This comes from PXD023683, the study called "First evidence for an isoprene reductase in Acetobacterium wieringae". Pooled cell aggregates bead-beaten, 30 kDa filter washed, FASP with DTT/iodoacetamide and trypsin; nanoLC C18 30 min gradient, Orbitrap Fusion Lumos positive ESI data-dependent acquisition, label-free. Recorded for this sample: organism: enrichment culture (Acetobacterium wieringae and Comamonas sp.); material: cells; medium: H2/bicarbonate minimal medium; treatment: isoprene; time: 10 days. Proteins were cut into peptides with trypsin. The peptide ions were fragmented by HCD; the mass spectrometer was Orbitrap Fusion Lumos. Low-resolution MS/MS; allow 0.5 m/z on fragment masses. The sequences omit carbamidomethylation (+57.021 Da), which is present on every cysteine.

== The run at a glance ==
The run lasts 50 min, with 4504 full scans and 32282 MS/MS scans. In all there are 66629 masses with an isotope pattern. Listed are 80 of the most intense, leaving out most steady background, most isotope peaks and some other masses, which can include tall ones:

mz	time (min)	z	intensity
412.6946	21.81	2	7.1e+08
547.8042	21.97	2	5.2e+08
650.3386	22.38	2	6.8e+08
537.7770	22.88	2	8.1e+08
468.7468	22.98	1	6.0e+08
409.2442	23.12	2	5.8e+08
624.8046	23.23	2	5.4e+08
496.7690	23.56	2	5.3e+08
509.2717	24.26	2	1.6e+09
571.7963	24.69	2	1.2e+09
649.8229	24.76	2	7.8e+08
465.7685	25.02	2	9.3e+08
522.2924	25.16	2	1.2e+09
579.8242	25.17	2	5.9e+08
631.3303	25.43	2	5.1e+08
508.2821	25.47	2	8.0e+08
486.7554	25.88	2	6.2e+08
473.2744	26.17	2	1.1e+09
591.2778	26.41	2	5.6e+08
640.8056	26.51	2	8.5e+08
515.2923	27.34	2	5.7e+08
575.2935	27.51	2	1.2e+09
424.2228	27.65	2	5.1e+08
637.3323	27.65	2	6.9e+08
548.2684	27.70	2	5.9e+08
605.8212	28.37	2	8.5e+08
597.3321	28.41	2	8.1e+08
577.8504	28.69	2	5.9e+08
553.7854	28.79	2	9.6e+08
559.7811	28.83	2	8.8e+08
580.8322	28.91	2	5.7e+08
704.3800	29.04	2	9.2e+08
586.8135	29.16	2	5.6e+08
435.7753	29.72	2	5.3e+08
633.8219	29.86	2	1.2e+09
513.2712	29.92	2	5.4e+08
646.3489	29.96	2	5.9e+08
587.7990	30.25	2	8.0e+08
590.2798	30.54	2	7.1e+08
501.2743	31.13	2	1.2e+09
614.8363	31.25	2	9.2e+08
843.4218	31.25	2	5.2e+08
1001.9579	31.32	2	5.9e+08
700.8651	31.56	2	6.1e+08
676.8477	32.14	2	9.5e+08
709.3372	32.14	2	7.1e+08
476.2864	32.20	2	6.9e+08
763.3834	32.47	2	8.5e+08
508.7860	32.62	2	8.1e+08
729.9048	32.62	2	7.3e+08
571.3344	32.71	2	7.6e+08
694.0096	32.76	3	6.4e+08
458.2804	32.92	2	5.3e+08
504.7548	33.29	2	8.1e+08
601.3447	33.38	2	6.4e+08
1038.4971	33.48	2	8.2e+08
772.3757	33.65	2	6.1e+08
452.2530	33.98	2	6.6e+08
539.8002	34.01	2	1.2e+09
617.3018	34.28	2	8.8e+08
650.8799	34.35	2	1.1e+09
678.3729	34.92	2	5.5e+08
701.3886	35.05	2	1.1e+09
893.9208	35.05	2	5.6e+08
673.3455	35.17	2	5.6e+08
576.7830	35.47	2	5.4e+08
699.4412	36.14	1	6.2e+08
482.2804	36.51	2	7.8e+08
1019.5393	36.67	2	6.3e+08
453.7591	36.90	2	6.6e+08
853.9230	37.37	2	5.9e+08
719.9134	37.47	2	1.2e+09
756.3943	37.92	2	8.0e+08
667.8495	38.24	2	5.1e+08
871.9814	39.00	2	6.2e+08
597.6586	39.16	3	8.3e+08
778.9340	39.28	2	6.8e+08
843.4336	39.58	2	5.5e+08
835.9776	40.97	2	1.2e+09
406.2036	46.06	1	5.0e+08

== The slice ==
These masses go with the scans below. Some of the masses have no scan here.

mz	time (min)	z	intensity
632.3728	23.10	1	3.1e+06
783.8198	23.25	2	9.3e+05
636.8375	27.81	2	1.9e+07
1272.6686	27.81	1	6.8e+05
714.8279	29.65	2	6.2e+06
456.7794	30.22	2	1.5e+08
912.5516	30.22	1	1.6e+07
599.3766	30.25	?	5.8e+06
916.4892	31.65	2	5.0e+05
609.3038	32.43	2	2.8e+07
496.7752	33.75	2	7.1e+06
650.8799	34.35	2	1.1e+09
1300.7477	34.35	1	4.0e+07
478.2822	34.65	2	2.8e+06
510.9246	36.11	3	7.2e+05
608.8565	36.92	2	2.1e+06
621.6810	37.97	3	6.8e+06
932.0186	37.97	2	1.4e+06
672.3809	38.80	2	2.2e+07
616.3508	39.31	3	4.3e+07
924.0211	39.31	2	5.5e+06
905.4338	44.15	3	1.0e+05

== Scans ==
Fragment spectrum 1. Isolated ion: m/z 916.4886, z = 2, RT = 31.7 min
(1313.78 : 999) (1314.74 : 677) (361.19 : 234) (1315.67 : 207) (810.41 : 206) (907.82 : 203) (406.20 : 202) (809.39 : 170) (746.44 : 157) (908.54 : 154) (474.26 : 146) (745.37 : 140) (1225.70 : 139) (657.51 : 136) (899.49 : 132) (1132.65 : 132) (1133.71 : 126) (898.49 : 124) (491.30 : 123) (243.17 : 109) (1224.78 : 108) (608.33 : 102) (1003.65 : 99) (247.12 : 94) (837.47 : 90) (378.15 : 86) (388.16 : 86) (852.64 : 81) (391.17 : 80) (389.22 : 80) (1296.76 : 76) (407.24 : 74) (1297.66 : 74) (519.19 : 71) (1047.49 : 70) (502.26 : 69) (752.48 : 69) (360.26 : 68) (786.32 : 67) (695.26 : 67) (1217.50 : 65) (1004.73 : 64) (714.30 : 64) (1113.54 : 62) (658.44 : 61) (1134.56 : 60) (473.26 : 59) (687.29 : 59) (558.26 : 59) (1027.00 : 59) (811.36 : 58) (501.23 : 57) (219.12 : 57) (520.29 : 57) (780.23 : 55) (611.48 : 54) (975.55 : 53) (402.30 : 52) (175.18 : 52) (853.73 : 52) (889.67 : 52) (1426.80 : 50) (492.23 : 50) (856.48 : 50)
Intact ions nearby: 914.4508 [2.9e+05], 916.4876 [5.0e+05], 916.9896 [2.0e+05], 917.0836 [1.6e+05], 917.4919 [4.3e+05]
Top candidate: QGGYIPGIRPGKPTVEY
Confidence in the match: very likely
Labelled peaks: 608.33 -> y5, 1313.78 -> y12, 657.51 -> y12(2+), 1426.80 -> y13 +I, 852.64 -> y16(2+) +GGY, 243.17 -> b3 +QGG, 406.20 -> b4 +Y, 519.19 -> b5 +I, 1224.78 -> b12, 1296.76 -> y12-NH3, 388.16 -> b4-H2O, 501.23 -> b5-H2O, 502.26 -> b5-NH3, 378.15 -> a4, 491.30 -> a5, 907.82 -> p-H2O(2+), 407.24 -> b4 isotope, 1297.66 -> y12-NH3 isotope, 1314.74 -> y12 isotope

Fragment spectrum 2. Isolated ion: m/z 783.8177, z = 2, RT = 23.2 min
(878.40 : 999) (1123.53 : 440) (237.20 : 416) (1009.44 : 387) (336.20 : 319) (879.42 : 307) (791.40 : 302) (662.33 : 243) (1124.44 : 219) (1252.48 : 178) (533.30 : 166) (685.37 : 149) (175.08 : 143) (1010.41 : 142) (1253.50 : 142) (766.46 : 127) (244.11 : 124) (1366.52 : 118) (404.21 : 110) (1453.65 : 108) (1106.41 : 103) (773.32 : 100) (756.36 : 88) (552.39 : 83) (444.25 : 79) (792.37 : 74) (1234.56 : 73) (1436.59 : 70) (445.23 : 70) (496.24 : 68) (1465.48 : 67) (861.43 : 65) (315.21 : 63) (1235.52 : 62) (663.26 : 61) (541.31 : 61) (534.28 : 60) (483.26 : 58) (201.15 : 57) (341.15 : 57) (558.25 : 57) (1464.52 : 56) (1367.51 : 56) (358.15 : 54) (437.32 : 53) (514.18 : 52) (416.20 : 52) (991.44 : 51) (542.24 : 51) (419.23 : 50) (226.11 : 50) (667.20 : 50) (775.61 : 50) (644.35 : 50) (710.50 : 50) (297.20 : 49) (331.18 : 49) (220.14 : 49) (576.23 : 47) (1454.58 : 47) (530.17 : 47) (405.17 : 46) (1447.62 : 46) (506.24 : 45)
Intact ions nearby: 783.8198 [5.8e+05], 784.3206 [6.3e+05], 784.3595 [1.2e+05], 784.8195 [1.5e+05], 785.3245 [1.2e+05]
Top candidate: LSNENMSEEENDR
Confidence in the match: near certain
Labelled peaks: 175.08 -> y1 +R, 404.21 -> y3 +ND, 533.30 -> y4 +E, 662.33 -> y5 +E, 791.40 -> y6 +E, 878.40 -> y7 +S, 1009.44 -> y8 +M, 1123.53 -> y9 +N, 1252.48 -> y10 +E, 1366.52 -> y11 +N, 1453.65 -> y12 +S, 201.15 -> b2 +LS, 315.21 -> b3 +N, 444.25 -> b4 +E, 558.25 -> b5 +N, 644.35 -> y5-H2O, 773.32 -> y6-H2O, 861.43 -> y7-NH3, 991.44 -> y8-H2O, 496.24 -> y8-H2O(2+), 1106.41 -> y9-NH3, 1234.56 -> y10-H2O, 1436.59 -> y12-NH3, 297.20 -> b3-H2O, 541.31 -> b5-NH3, 416.20 -> a4, 534.28 -> y4 isotope, 663.26 -> y5 isotope, 792.37 -> y6 isotope, 879.42 -> y7 isotope, 1010.41 -> y8 isotope, 1124.44 -> y9 isotope, 1253.50 -> y10 isotope, 1367.51 -> y11 isotope, 1454.58 -> y12 isotope

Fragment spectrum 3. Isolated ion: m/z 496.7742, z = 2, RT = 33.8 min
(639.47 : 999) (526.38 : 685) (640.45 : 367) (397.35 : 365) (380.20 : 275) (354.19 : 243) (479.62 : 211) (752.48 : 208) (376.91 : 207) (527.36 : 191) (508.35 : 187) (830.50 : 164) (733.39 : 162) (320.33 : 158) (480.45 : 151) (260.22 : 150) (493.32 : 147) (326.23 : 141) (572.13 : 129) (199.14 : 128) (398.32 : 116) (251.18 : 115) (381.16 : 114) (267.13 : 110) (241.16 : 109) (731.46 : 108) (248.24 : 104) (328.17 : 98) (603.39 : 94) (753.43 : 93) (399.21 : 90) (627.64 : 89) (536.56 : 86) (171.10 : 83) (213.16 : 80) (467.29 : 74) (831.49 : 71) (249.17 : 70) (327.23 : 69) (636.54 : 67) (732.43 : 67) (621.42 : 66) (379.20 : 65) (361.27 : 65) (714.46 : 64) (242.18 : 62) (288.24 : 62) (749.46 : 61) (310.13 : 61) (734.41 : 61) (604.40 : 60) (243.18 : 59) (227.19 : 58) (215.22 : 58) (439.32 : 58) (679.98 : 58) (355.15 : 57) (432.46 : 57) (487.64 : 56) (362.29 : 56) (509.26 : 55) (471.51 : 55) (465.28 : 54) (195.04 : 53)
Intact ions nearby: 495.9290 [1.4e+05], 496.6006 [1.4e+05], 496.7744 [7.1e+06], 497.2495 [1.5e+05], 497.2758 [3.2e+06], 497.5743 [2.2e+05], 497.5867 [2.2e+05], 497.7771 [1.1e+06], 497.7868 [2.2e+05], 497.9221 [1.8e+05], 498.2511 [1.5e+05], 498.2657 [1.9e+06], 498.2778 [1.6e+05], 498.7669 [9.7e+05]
Top candidate: [-17.0265]-QEILEHLK
Confidence in the match: near certain
Labelled peaks: 260.22 -> y2 +LK, 397.35 -> y3 +H, 526.38 -> y4 +E, 639.47 -> y5 +L, 320.33 -> y5(2+), 752.48 -> y6 +I, 376.91 -> y6(2+), 241.16 -> b2 +[-17.0265]-QE, 354.19 -> b3 +I, 467.29 -> b4 +L, 733.39 -> b6 +EH, 379.20 -> y3-H2O, 508.35 -> y4-H2O, 621.42 -> y5-H2O, 213.16 -> a2, 326.23 -> a3, 439.32 -> a4, 355.15 -> b3 isotope, 398.32 -> y3 isotope, 527.36 -> y4 isotope, 640.45 -> y5 isotope, 753.43 -> y6 isotope

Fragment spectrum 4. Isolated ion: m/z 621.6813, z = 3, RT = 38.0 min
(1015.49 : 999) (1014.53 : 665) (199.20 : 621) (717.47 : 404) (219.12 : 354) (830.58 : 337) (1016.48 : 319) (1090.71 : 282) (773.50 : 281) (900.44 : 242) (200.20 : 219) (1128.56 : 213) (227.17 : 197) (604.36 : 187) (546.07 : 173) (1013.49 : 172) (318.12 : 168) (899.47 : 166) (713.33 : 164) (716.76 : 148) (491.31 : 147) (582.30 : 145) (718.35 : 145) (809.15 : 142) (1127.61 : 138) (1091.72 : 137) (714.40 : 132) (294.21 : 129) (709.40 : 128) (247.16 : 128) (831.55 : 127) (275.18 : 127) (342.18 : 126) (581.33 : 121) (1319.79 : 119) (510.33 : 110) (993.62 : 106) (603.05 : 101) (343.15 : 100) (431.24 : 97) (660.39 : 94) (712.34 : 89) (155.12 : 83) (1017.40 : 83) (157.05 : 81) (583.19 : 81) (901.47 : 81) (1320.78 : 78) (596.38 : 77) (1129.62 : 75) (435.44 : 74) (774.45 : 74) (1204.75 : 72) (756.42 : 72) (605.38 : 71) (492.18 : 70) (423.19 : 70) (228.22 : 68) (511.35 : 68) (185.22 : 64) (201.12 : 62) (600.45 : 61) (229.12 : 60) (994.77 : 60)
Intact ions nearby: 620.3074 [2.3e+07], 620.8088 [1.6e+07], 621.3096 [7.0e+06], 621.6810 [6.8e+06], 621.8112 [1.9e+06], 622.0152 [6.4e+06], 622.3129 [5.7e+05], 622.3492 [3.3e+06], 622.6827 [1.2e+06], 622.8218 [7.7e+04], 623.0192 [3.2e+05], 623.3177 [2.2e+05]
Top candidate: M[+15.9949]VAILDNPYILITDKK
Confidence in the match: near certain
Labelled peaks: 275.18 -> y2 +KK, 491.31 -> y4 +TD, 604.36 -> y5 +I, 717.47 -> y6 +L, 830.58 -> y7 +I, 993.62 -> y8 +Y, 1090.71 -> y9 +P, 546.07 -> y9(2+), 1204.75 -> y10 +N, 603.05 -> y10(2+), 1319.79 -> y11 +D, 660.39 -> y11(2+), 716.76 -> y12(2+) +L, 809.15 -> y14(2+) +AI, 247.16 -> b2 +M[+15.9949]V, 318.12 -> b3 +A, 431.24 -> b4 +I, 756.42 -> b7-NH3, 1015.49 -> b9-H2O, 1128.56 -> b10-H2O, 219.12 -> a2, 773.50 -> b7 or y13(2+), 605.38 -> y5 isotope, 718.35 -> y6 isotope, 831.55 -> y7 isotope, 994.77 -> y8 isotope, 1016.48 -> b9-H2O isotope, 1091.72 -> y9 isotope, 1320.78 -> y11 isotope

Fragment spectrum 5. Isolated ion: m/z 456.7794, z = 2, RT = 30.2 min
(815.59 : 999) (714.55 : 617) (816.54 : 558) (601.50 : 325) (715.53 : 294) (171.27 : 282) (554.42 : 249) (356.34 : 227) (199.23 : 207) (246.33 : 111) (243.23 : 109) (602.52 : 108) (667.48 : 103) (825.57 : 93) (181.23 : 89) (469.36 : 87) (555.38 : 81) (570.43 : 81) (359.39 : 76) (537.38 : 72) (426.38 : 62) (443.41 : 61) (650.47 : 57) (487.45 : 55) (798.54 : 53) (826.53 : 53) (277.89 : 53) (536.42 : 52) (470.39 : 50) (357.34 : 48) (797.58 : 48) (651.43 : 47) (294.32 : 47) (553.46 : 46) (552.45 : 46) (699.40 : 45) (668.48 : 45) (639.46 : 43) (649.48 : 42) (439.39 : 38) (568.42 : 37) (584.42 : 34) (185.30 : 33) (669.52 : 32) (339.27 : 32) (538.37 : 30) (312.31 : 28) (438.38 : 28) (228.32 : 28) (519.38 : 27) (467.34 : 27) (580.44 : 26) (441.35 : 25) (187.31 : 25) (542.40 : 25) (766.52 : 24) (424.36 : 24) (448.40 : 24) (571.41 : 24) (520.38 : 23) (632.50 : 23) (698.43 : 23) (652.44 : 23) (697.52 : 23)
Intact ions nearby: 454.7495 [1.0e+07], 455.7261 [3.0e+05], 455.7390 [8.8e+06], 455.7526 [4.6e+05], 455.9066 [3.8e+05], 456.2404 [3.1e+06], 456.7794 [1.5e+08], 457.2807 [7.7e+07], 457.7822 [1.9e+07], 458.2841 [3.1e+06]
Top candidate: PTINQLVK
Confidence in the match: near certain
Labelled peaks: 246.33 -> y2 +VK, 359.39 -> y3 +L, 487.45 -> y4 +Q, 601.50 -> y5 +N, 714.55 -> y6 +I, 815.59 -> y7 +T, 199.23 -> b2 +PT, 312.31 -> b3 +I, 426.38 -> b4 +N, 554.42 -> b5 +Q, 667.48 -> b6 +L, 766.52 -> b7 +V, 228.32 -> y2-H2O, 584.42 -> y5-NH3, 697.52 -> y6-NH3, 797.58 -> y7-H2O, 798.54 -> y7-NH3, 181.23 -> b2-H2O, 294.32 -> b3-H2O, 536.42 -> b5-H2O, 537.38 -> b5-NH3, 649.48 -> b6-H2O, 650.47 -> b6-NH3, 171.27 -> a2, 639.46 -> a6, 538.37 -> b5-NH3 isotope, 555.38 -> b5 isotope, 602.52 -> y5 isotope, 668.48 -> b6 isotope, 715.53 -> y6 isotope, 816.54 -> y7 isotope

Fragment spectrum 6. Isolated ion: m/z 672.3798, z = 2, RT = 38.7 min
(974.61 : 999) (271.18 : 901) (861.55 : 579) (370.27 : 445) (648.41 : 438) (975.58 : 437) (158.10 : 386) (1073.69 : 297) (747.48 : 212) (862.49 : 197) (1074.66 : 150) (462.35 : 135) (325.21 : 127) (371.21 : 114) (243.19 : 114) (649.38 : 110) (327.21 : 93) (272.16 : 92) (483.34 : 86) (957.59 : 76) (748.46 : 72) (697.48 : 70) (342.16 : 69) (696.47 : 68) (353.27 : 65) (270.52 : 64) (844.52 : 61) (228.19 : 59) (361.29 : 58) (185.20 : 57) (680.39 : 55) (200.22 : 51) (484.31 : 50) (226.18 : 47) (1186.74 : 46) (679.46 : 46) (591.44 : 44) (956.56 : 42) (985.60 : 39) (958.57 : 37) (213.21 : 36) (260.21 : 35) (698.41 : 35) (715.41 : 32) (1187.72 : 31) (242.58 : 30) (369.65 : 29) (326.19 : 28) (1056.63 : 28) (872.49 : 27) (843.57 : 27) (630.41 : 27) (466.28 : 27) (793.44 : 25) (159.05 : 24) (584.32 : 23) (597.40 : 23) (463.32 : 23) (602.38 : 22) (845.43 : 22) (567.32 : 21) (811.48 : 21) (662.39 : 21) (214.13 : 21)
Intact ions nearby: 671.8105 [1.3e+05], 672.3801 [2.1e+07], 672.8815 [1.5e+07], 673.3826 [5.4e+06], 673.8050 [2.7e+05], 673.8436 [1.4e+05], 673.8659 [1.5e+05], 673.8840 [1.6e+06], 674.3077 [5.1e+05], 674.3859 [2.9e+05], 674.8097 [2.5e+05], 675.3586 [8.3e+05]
Top candidate: [+43.0058]-NLVLNVGETTIK
Confidence in the match: very likely
Labelled peaks: 260.21 -> y2 +IK, 361.29 -> y3 +T, 462.35 -> y4 +T, 591.44 -> y5 +E, 648.41 -> y6 +G, 747.48 -> y7 +V, 861.55 -> y8 +N, 974.61 -> y9 +L, 1073.69 -> y10 +V, 1186.74 -> y11 +L, 158.10 -> b1 +[+43.0058]-N, 271.18 -> b2 +L, 370.27 -> b3 +V, 483.34 -> b4 +L, 597.40 -> b5 +N, 696.47 -> b6 +V, 630.41 -> y6-H2O, 843.57 -> y8-H2O, 844.52 -> y8-NH3, 956.56 -> y9-H2O, 957.59 -> y9-NH3, 353.27 -> b3-NH3, 466.28 -> b4-NH3, 679.46 -> b6-NH3, 243.19 -> a2 or y2-NH3, 371.21 -> b3 isotope, 463.32 -> y4 isotope, 649.38 -> y6 isotope, 748.46 -> y7 isotope, 845.43 -> y8-NH3 isotope, 862.49 -> y8 isotope, 958.57 -> y9-NH3 isotope, 975.58 -> y9 isotope, 1074.66 -> y10 isotope, 1187.72 -> y11 isotope

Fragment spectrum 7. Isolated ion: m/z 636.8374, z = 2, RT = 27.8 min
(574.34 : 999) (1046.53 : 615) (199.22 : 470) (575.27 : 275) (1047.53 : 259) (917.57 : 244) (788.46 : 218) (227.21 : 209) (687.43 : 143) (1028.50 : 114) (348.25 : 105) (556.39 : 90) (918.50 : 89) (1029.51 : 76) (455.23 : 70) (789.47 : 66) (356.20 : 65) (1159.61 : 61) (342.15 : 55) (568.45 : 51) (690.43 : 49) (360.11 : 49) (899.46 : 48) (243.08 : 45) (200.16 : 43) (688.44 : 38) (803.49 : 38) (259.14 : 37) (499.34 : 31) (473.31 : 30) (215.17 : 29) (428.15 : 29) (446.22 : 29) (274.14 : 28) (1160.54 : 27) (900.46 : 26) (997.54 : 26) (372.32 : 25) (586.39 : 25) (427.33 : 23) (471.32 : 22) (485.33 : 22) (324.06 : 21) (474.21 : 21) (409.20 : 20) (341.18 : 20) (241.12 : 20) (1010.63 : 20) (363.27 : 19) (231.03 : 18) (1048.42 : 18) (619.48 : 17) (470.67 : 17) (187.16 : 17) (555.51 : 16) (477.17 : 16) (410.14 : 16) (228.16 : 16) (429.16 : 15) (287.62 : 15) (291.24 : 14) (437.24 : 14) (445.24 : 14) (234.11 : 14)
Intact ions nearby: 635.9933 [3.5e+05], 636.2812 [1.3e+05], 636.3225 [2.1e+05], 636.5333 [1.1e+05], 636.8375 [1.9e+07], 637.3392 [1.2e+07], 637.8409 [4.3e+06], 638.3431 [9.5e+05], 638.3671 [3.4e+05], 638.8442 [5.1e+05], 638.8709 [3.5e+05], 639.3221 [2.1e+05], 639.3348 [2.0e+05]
Top candidate: IIEETIPEGGSK
Confidence in the match: near certain
Labelled peaks: 291.24 -> y3 +GSK, 348.25 -> y4 +G, 574.34 -> y6 +PE, 687.43 -> y7 +I, 788.46 -> y8 +T, 917.57 -> y9 +E, 1046.53 -> y10 +E, 1159.61 -> y11 +I, 227.21 -> b2 +II, 356.20 -> b3 +E, 485.33 -> b4 +E, 586.39 -> b5 +T, 274.14 -> y3-NH3, 556.39 -> y6-H2O, 899.46 -> y9-H2O, 1028.50 -> y10-H2O, 568.45 -> b5-H2O, 199.22 -> a2, 575.27 -> y6 isotope, 688.44 -> y7 isotope, 789.47 -> y8 isotope, 918.50 -> y9 isotope, 1047.53 -> y10 isotope, 1160.54 -> y11 isotope

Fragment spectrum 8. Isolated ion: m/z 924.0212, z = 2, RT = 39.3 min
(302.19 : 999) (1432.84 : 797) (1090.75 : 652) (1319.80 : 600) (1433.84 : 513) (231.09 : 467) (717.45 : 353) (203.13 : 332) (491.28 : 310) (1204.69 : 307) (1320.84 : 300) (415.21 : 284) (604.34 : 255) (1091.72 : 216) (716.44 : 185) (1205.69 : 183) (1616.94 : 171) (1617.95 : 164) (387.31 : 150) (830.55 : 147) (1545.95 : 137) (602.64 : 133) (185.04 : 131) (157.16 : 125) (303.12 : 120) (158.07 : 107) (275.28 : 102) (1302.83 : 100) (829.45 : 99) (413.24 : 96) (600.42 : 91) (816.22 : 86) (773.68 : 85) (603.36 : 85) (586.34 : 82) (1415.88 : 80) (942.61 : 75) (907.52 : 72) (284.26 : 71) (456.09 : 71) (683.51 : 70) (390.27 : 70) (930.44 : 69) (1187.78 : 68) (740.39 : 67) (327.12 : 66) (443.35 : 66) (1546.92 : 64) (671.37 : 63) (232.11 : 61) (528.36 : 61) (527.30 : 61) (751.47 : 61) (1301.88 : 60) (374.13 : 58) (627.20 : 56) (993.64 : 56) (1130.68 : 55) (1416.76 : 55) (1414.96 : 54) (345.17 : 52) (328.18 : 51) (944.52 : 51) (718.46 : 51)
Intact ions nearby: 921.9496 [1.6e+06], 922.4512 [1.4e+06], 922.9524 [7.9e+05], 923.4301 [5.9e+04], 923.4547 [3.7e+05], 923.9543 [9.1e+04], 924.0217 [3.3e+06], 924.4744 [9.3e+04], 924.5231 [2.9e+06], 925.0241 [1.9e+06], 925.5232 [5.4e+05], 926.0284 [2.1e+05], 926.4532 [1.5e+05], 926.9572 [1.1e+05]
Compared with scan 4, this peptide measures about 15.99 Da lighter. Recurring here: that scan's y4, y5, y6, y7, y8, y9, y10 and y11. Moved by the same mass: scan 4's b2 to 231.09, b3 to 302.19, b4 to 415.21.
Top candidate: MVAILDNPYILITDKK
Confidence in the match: near certain
Labelled peaks: 275.28 -> y2 +KK, 390.27 -> y3 +D, 491.28 -> y4 +T, 604.34 -> y5 +I, 717.45 -> y6 +L, 830.55 -> y7 +I, 993.64 -> y8 +Y, 1090.75 -> y9 +P, 1204.69 -> y10 +N, 1319.80 -> y11 +D, 1432.84 -> y12 +L, 1545.95 -> y13 +I, 773.68 -> y13(2+), 1616.94 -> y14 +A, 231.09 -> b2 +MV, 302.19 -> b3 +A, 415.21 -> b4 +I, 528.36 -> b5 +L, 1130.68 -> b10, 586.34 -> y5-H2O, 1187.78 -> y10-NH3, 1415.88 -> y12-NH3, 284.26 -> b3-H2O, 740.39 -> b7-NH3, 203.13 -> a2, 387.31 -> a4, 718.46 -> y6 isotope, 1091.72 -> y9 isotope, 1205.69 -> y10 isotope, 1320.84 -> y11 isotope, 1416.76 -> y12-NH3 isotope, 1433.84 -> y12 isotope, 1546.92 -> y13 isotope, 1617.95 -> y14 isotope

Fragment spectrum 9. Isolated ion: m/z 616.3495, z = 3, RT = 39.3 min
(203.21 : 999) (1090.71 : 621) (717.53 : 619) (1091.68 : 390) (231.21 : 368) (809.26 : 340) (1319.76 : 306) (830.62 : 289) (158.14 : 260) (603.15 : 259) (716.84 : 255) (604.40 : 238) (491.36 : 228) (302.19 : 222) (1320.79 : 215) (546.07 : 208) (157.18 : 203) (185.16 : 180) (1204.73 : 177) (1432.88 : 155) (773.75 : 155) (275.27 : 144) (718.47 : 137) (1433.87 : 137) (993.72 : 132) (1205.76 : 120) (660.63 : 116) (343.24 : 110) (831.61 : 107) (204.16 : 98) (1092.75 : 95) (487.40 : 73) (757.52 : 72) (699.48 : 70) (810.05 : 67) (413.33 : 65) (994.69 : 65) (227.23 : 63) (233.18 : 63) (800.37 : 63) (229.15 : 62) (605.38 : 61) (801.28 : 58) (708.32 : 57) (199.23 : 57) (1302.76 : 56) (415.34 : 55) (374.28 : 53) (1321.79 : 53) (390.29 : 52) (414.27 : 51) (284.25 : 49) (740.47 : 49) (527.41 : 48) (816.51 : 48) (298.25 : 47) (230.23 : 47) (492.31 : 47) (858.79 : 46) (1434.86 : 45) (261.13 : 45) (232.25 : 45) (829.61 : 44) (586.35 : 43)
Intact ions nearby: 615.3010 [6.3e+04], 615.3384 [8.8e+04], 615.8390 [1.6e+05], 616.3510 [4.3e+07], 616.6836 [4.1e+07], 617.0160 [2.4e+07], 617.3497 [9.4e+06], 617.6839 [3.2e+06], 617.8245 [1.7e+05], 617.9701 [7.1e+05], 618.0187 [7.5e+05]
Same neutral mass as scan 8, in a different charge state and at about the same time. Recurring here: that scan's y6, y7, y8, y9, y10, y11, y12 and y13(2+).
Top candidate: MVAILDNPYILITDKK
Confidence in the match: near certain
Labelled peaks: 275.27 -> y2 +KK, 390.29 -> y3 +D, 491.36 -> y4 +T, 604.40 -> y5 +I, 717.53 -> y6 +L, 830.62 -> y7 +I, 993.72 -> y8 +Y, 1090.71 -> y9 +P, 546.07 -> y9(2+), 1204.73 -> y10 +N, 603.15 -> y10(2+), 1319.76 -> y11 +D, 660.63 -> y11(2+), 1432.88 -> y12 +L, 716.84 -> y12(2+), 773.75 -> y13(2+) +I, 809.26 -> y14(2+) +A, 858.79 -> y15(2+) +V, 231.21 -> b2 +MV, 302.19 -> b3 +A, 415.34 -> b4 +I, 757.52 -> b7 +LDN, 586.35 -> y5-H2O, 699.48 -> y6-H2O, 1302.76 -> y11-NH3, 284.25 -> b3-H2O, 740.47 -> b7-NH3, 203.21 -> a2, 492.31 -> y4 isotope, 605.38 -> y5 isotope, 718.47 -> y6 isotope, 831.61 -> y7 isotope, 994.69 -> y8 isotope, 1091.68 -> y9 isotope, 1205.76 -> y10 isotope, 1320.79 -> y11 isotope, 1433.87 -> y12 isotope

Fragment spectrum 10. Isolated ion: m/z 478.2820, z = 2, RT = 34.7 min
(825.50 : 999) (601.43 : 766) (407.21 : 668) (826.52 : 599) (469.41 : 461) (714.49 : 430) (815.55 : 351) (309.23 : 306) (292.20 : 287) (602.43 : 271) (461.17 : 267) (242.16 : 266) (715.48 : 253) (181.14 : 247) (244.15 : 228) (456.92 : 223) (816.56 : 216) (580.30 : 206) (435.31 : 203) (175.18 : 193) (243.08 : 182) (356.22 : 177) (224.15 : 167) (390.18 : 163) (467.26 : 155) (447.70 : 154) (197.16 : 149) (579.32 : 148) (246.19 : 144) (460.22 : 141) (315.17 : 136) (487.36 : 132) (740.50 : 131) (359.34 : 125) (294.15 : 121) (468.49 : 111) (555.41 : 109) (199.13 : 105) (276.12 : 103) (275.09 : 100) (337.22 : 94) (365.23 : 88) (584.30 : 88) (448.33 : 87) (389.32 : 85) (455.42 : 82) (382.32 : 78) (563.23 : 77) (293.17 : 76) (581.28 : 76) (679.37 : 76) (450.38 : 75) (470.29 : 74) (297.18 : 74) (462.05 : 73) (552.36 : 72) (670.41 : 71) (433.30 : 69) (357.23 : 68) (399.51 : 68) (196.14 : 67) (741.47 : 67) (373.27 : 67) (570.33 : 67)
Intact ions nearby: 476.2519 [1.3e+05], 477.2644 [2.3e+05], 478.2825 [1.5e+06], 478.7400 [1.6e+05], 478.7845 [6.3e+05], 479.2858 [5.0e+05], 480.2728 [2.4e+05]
Compared with scan 5, the neutral mass is about 43.01 Da heavier. The peaks in common include that scan's y2, y3, y4, y5, y6 and y7. Moved by the same mass: scan 5's b2 to 242.16.
Top candidate: [+43.0058]-PTINQLVK
Confidence in the match: likely
Labelled peaks: 246.19 -> y2 +VK, 359.34 -> y3 +L, 487.36 -> y4 +Q, 601.43 -> y5 +N, 714.49 -> y6 +I, 815.55 -> y7 +T, 242.16 -> b2 +[+43.0058]-PT, 224.15 -> b2-H2O, 337.22 -> b3-H2O, 579.32 -> b5-H2O, 580.30 -> b5-NH3, 469.41 -> p-H2O(2+), 581.28 -> b5-NH3 isotope, 602.43 -> y5 isotope, 715.48 -> y6 isotope, 816.56 -> y7 isotope

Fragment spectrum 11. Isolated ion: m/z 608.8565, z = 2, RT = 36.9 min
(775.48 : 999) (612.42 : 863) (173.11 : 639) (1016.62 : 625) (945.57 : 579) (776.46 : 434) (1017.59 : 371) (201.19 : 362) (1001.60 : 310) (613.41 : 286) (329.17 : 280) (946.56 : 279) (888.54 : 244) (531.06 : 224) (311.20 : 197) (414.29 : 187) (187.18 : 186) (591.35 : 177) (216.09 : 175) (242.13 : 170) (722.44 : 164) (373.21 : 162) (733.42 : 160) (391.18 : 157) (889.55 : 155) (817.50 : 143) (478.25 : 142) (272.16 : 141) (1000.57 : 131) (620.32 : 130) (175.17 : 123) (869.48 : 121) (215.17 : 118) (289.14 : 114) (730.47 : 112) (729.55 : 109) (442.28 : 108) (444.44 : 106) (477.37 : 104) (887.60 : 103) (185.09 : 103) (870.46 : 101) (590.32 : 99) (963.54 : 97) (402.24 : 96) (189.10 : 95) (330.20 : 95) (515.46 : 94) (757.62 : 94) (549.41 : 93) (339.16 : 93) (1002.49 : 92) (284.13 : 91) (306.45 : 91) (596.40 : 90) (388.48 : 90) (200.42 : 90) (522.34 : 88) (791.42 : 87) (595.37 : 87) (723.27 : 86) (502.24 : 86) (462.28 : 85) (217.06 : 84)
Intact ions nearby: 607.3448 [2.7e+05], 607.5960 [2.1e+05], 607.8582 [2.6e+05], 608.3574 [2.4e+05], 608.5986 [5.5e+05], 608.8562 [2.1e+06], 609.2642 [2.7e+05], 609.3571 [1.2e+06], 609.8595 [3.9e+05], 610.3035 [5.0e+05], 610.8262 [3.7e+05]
Top candidate: SLAGIYPLINR
Confidence in the match: near certain
Labelled peaks: 175.17 -> y1 +R, 289.14 -> y2 +N, 402.24 -> y3 +I, 515.46 -> y4 +L, 612.42 -> y5 +P, 775.48 -> y6 +Y, 388.48 -> y6(2+), 888.54 -> y7 +I, 945.57 -> y8 +G, 1016.62 -> y9 +A, 201.19 -> b2 +SL, 272.16 -> b3 +A, 329.17 -> b4 +G, 442.28 -> b5 +I, 595.37 -> y5-NH3, 311.20 -> b4-H2O, 173.11 -> a2, 613.41 -> y5 isotope, 776.46 -> y6 isotope, 889.55 -> y7 isotope, 946.56 -> y8 isotope, 1017.59 -> y9 isotope

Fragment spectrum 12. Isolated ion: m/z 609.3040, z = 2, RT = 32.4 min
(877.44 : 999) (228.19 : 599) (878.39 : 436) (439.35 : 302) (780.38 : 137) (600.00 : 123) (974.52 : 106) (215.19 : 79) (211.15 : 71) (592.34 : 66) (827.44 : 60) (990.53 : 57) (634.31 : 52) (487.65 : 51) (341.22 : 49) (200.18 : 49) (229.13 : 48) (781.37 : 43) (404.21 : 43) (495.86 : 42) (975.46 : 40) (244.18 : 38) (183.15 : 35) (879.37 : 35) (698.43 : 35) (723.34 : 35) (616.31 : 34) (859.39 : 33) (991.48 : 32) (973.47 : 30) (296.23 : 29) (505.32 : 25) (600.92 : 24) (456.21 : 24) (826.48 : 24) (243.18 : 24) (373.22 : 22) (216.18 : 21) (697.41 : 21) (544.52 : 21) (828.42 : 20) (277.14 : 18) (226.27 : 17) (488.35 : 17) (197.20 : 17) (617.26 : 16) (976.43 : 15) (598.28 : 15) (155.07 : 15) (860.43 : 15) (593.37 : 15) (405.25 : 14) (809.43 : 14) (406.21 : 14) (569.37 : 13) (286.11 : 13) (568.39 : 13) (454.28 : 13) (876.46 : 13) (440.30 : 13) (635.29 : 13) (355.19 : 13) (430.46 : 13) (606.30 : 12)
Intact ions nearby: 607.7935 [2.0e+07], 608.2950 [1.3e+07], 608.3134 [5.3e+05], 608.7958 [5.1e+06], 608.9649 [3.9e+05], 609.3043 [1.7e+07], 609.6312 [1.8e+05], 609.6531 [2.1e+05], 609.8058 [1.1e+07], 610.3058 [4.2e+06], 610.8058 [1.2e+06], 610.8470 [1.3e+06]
Top candidate: LNIPGMSTCPK
Confidence in the match: near certain
Labelled peaks: 244.18 -> y2 +PK, 404.21 -> y3 +C, 505.32 -> y4 +T, 592.34 -> y5 +S, 723.34 -> y6 +M, 780.38 -> y7 +G, 877.44 -> y8 +P, 439.35 -> y8(2+), 990.53 -> y9 +I, 495.86 -> y9(2+), 228.19 -> b2 +LN, 341.22 -> b3 +I, 974.52 -> b9, 859.39 -> y8-H2O, 973.47 -> y9-NH3, 211.15 -> b2-NH3, 200.18 -> a2, 600.00 -> p-H2O(2+), 405.25 -> y3 isotope, 593.37 -> y5 isotope, 781.37 -> y7 isotope, 878.39 -> y8 isotope, 975.46 -> b9 isotope, 991.48 -> y9 isotope

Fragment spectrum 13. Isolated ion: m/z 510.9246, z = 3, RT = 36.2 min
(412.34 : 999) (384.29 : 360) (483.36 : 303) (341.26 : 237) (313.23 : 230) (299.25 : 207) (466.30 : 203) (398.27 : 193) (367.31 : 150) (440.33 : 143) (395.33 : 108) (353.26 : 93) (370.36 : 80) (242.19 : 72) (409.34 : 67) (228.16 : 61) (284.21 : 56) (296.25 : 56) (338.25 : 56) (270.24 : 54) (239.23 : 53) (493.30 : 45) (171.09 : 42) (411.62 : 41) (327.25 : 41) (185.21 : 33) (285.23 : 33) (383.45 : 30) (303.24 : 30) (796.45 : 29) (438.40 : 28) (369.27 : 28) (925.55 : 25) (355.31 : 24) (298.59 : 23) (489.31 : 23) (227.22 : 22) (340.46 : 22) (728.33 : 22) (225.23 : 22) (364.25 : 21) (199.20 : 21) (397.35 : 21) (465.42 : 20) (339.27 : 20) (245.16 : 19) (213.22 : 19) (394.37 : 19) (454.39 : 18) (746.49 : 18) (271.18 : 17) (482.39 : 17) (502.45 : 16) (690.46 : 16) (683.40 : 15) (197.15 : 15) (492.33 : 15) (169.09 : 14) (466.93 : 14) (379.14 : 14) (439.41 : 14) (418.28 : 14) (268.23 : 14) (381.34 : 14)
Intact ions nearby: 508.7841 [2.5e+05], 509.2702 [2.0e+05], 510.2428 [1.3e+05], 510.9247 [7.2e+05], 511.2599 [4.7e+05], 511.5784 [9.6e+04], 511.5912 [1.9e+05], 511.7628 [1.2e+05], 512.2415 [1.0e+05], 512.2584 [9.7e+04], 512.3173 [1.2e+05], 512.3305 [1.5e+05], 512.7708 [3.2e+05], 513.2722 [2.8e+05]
Top candidate: no confident match

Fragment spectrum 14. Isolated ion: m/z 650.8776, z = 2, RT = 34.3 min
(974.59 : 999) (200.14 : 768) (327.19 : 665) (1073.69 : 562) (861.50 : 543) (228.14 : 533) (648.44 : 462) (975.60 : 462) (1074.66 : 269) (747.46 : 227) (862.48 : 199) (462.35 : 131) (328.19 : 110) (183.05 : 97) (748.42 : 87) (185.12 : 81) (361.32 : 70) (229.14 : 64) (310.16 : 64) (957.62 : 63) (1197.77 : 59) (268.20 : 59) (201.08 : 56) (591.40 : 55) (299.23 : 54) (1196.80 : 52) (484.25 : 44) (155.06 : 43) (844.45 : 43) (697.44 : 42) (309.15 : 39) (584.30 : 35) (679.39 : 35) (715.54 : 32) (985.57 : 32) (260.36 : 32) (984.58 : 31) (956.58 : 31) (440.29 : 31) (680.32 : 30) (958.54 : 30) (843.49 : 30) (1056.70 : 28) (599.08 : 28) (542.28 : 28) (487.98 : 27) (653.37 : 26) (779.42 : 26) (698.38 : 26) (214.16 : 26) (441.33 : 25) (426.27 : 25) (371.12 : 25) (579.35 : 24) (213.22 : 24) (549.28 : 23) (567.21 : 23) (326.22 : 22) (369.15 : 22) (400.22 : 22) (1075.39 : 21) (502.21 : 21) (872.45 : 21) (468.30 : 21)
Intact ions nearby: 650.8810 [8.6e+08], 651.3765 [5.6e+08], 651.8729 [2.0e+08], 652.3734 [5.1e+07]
Against scan 6, this peptide measures about 43.00 Da lighter. Shared peaks include scan 6's y3, y4, y5, y6, y7, y8, y9 and y10. Moved by the same mass: scan 6's b2 to 228.14, b3 to 327.19, b4 to 440.29, b6 to 653.37.
Top candidate: NLVLNVGETTIK
Confidence in the match: near certain
Labelled peaks: 260.36 -> y2 +IK, 361.32 -> y3 +T, 462.35 -> y4 +T, 591.40 -> y5 +E, 648.44 -> y6 +G, 747.46 -> y7 +V, 861.50 -> y8 +N, 974.59 -> y9 +L, 487.98 -> y9(2+), 1073.69 -> y10 +V, 228.14 -> b2 +NL, 327.19 -> b3 +V, 440.29 -> b4 +L, 653.37 -> b6 +NV, 843.49 -> y8-H2O, 844.45 -> y8-NH3, 956.58 -> y9-H2O, 957.62 -> y9-NH3, 1056.70 -> y10-NH3, 309.15 -> b3-H2O, 310.16 -> b3-NH3, 200.14 -> a2, 299.23 -> a3, 748.42 -> y7 isotope, 862.48 -> y8 isotope, 958.54 -> y9-NH3 isotope, 975.60 -> y9 isotope, 1074.66 -> y10 isotope

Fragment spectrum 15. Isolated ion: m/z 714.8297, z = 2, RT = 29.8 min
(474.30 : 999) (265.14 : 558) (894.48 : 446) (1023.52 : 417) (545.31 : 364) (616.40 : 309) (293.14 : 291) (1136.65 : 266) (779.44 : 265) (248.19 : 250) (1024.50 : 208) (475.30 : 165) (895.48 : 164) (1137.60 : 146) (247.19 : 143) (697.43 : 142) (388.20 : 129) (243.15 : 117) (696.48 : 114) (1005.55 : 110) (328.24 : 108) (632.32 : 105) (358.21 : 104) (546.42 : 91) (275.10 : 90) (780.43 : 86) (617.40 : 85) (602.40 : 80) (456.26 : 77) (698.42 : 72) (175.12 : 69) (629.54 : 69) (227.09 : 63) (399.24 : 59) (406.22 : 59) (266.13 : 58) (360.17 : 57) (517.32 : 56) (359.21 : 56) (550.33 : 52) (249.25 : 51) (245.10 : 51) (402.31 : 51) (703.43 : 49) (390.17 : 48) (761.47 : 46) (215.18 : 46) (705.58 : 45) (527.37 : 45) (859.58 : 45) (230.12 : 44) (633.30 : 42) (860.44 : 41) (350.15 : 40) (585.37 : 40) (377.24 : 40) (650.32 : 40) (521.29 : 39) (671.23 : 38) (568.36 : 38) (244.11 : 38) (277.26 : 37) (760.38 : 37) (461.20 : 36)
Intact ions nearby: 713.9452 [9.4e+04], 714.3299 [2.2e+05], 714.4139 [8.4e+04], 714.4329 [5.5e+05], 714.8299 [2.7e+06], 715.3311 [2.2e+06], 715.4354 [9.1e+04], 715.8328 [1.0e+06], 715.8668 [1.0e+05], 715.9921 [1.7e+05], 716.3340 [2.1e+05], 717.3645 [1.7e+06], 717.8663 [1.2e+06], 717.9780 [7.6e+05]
Top candidate: EYLEDYAAPETK
Confidence in the match: near certain
Labelled peaks: 248.19 -> y2 +TK, 377.24 -> y3 +E, 474.30 -> y4 +P, 545.31 -> y5 +A, 616.40 -> y6 +A, 779.44 -> y7 +Y, 894.48 -> y8 +D, 1023.52 -> y9 +E, 1136.65 -> y10 +L, 293.14 -> b2 +EY, 406.22 -> b3 +L, 650.32 -> b5 +ED, 230.12 -> y2-H2O, 360.17 -> y3-NH3, 456.26 -> y4-H2O, 527.37 -> y5-H2O, 761.47 -> y7-H2O, 1005.55 -> y9-H2O, 275.10 -> b2-H2O, 388.20 -> b3-H2O, 517.32 -> b4-H2O, 632.32 -> b5-H2O, 265.14 -> a2, 475.30 -> y4 isotope, 546.42 -> y5 isotope, 617.40 -> y6 isotope, 780.43 -> y7 isotope, 895.48 -> y8 isotope, 1024.50 -> y9 isotope, 1137.60 -> y10 isotope

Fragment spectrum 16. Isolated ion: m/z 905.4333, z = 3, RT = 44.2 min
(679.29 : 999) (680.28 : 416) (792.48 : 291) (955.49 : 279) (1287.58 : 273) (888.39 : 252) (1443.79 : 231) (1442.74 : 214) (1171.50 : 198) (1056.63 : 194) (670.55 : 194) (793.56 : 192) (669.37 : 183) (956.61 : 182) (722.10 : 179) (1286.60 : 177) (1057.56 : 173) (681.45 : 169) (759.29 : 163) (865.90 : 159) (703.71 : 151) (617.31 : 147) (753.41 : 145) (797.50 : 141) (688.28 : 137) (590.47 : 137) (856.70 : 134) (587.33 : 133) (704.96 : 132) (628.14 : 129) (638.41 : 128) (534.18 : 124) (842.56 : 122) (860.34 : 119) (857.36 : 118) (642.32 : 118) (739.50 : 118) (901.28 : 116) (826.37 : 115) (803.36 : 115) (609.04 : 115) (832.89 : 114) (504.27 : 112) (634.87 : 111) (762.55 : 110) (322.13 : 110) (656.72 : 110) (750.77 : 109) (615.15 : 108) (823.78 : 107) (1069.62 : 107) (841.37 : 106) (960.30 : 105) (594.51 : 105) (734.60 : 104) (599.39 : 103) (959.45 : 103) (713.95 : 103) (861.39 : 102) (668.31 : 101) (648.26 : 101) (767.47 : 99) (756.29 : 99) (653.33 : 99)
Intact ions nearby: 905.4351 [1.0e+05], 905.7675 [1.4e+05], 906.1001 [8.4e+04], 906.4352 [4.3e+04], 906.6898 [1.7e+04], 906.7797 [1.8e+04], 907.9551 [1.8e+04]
Top candidate: TSEDALADGVLSIGVDDTYLPMEFR
Confidence in the match: near certain
Labelled peaks: 322.13 -> y2 +FR, 679.29 -> y5 +PME, 792.48 -> y6 +L, 955.49 -> y7 +Y, 1056.63 -> y8 +T, 1171.50 -> y9 +D, 1286.60 -> y10 +D, 1442.74 -> y12 +GV, 722.10 -> y12(2+), 504.27 -> b5, 617.31 -> b6 +L, 688.28 -> b7 +A, 803.36 -> b8 +D, 860.34 -> b9 +G, 959.45 -> b10 +V, 599.39 -> b6-H2O, 680.28 -> y5 isotope, 793.56 -> y6 isotope, 1443.79 -> y12 isotope

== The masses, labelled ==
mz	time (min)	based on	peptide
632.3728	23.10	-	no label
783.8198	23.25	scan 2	LSNENMSEEENDR
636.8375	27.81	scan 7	IIEETIPEGGSK
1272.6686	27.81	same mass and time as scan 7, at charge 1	IIEETIPEGGSK
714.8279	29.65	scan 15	EYLEDYAAPETK
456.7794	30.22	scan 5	PTINQLVK
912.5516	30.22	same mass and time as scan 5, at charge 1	PTINQLVK
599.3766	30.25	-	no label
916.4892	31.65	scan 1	QGGYIPGIRPGKPTVEY
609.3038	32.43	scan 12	LNIPGMSTCPK
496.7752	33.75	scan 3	[-17.0265]-QEILEHLK
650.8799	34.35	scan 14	NLVLNVGETTIK
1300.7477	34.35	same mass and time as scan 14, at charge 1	NLVLNVGETTIK
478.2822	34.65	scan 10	[+43.0058]-PTINQLVK (uncertain)
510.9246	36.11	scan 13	no label
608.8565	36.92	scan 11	SLAGIYPLINR
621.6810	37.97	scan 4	M[+15.9949]VAILDNPYILITDKK
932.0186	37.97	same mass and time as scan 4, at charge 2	M[+15.9949]VAILDNPYILITDKK
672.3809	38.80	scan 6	[+43.0058]-NLVLNVGETTIK
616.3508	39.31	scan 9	MVAILDNPYILITDKK
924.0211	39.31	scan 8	MVAILDNPYILITDKK
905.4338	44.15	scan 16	TSEDALADGVLSIGVDDTYLPMEFR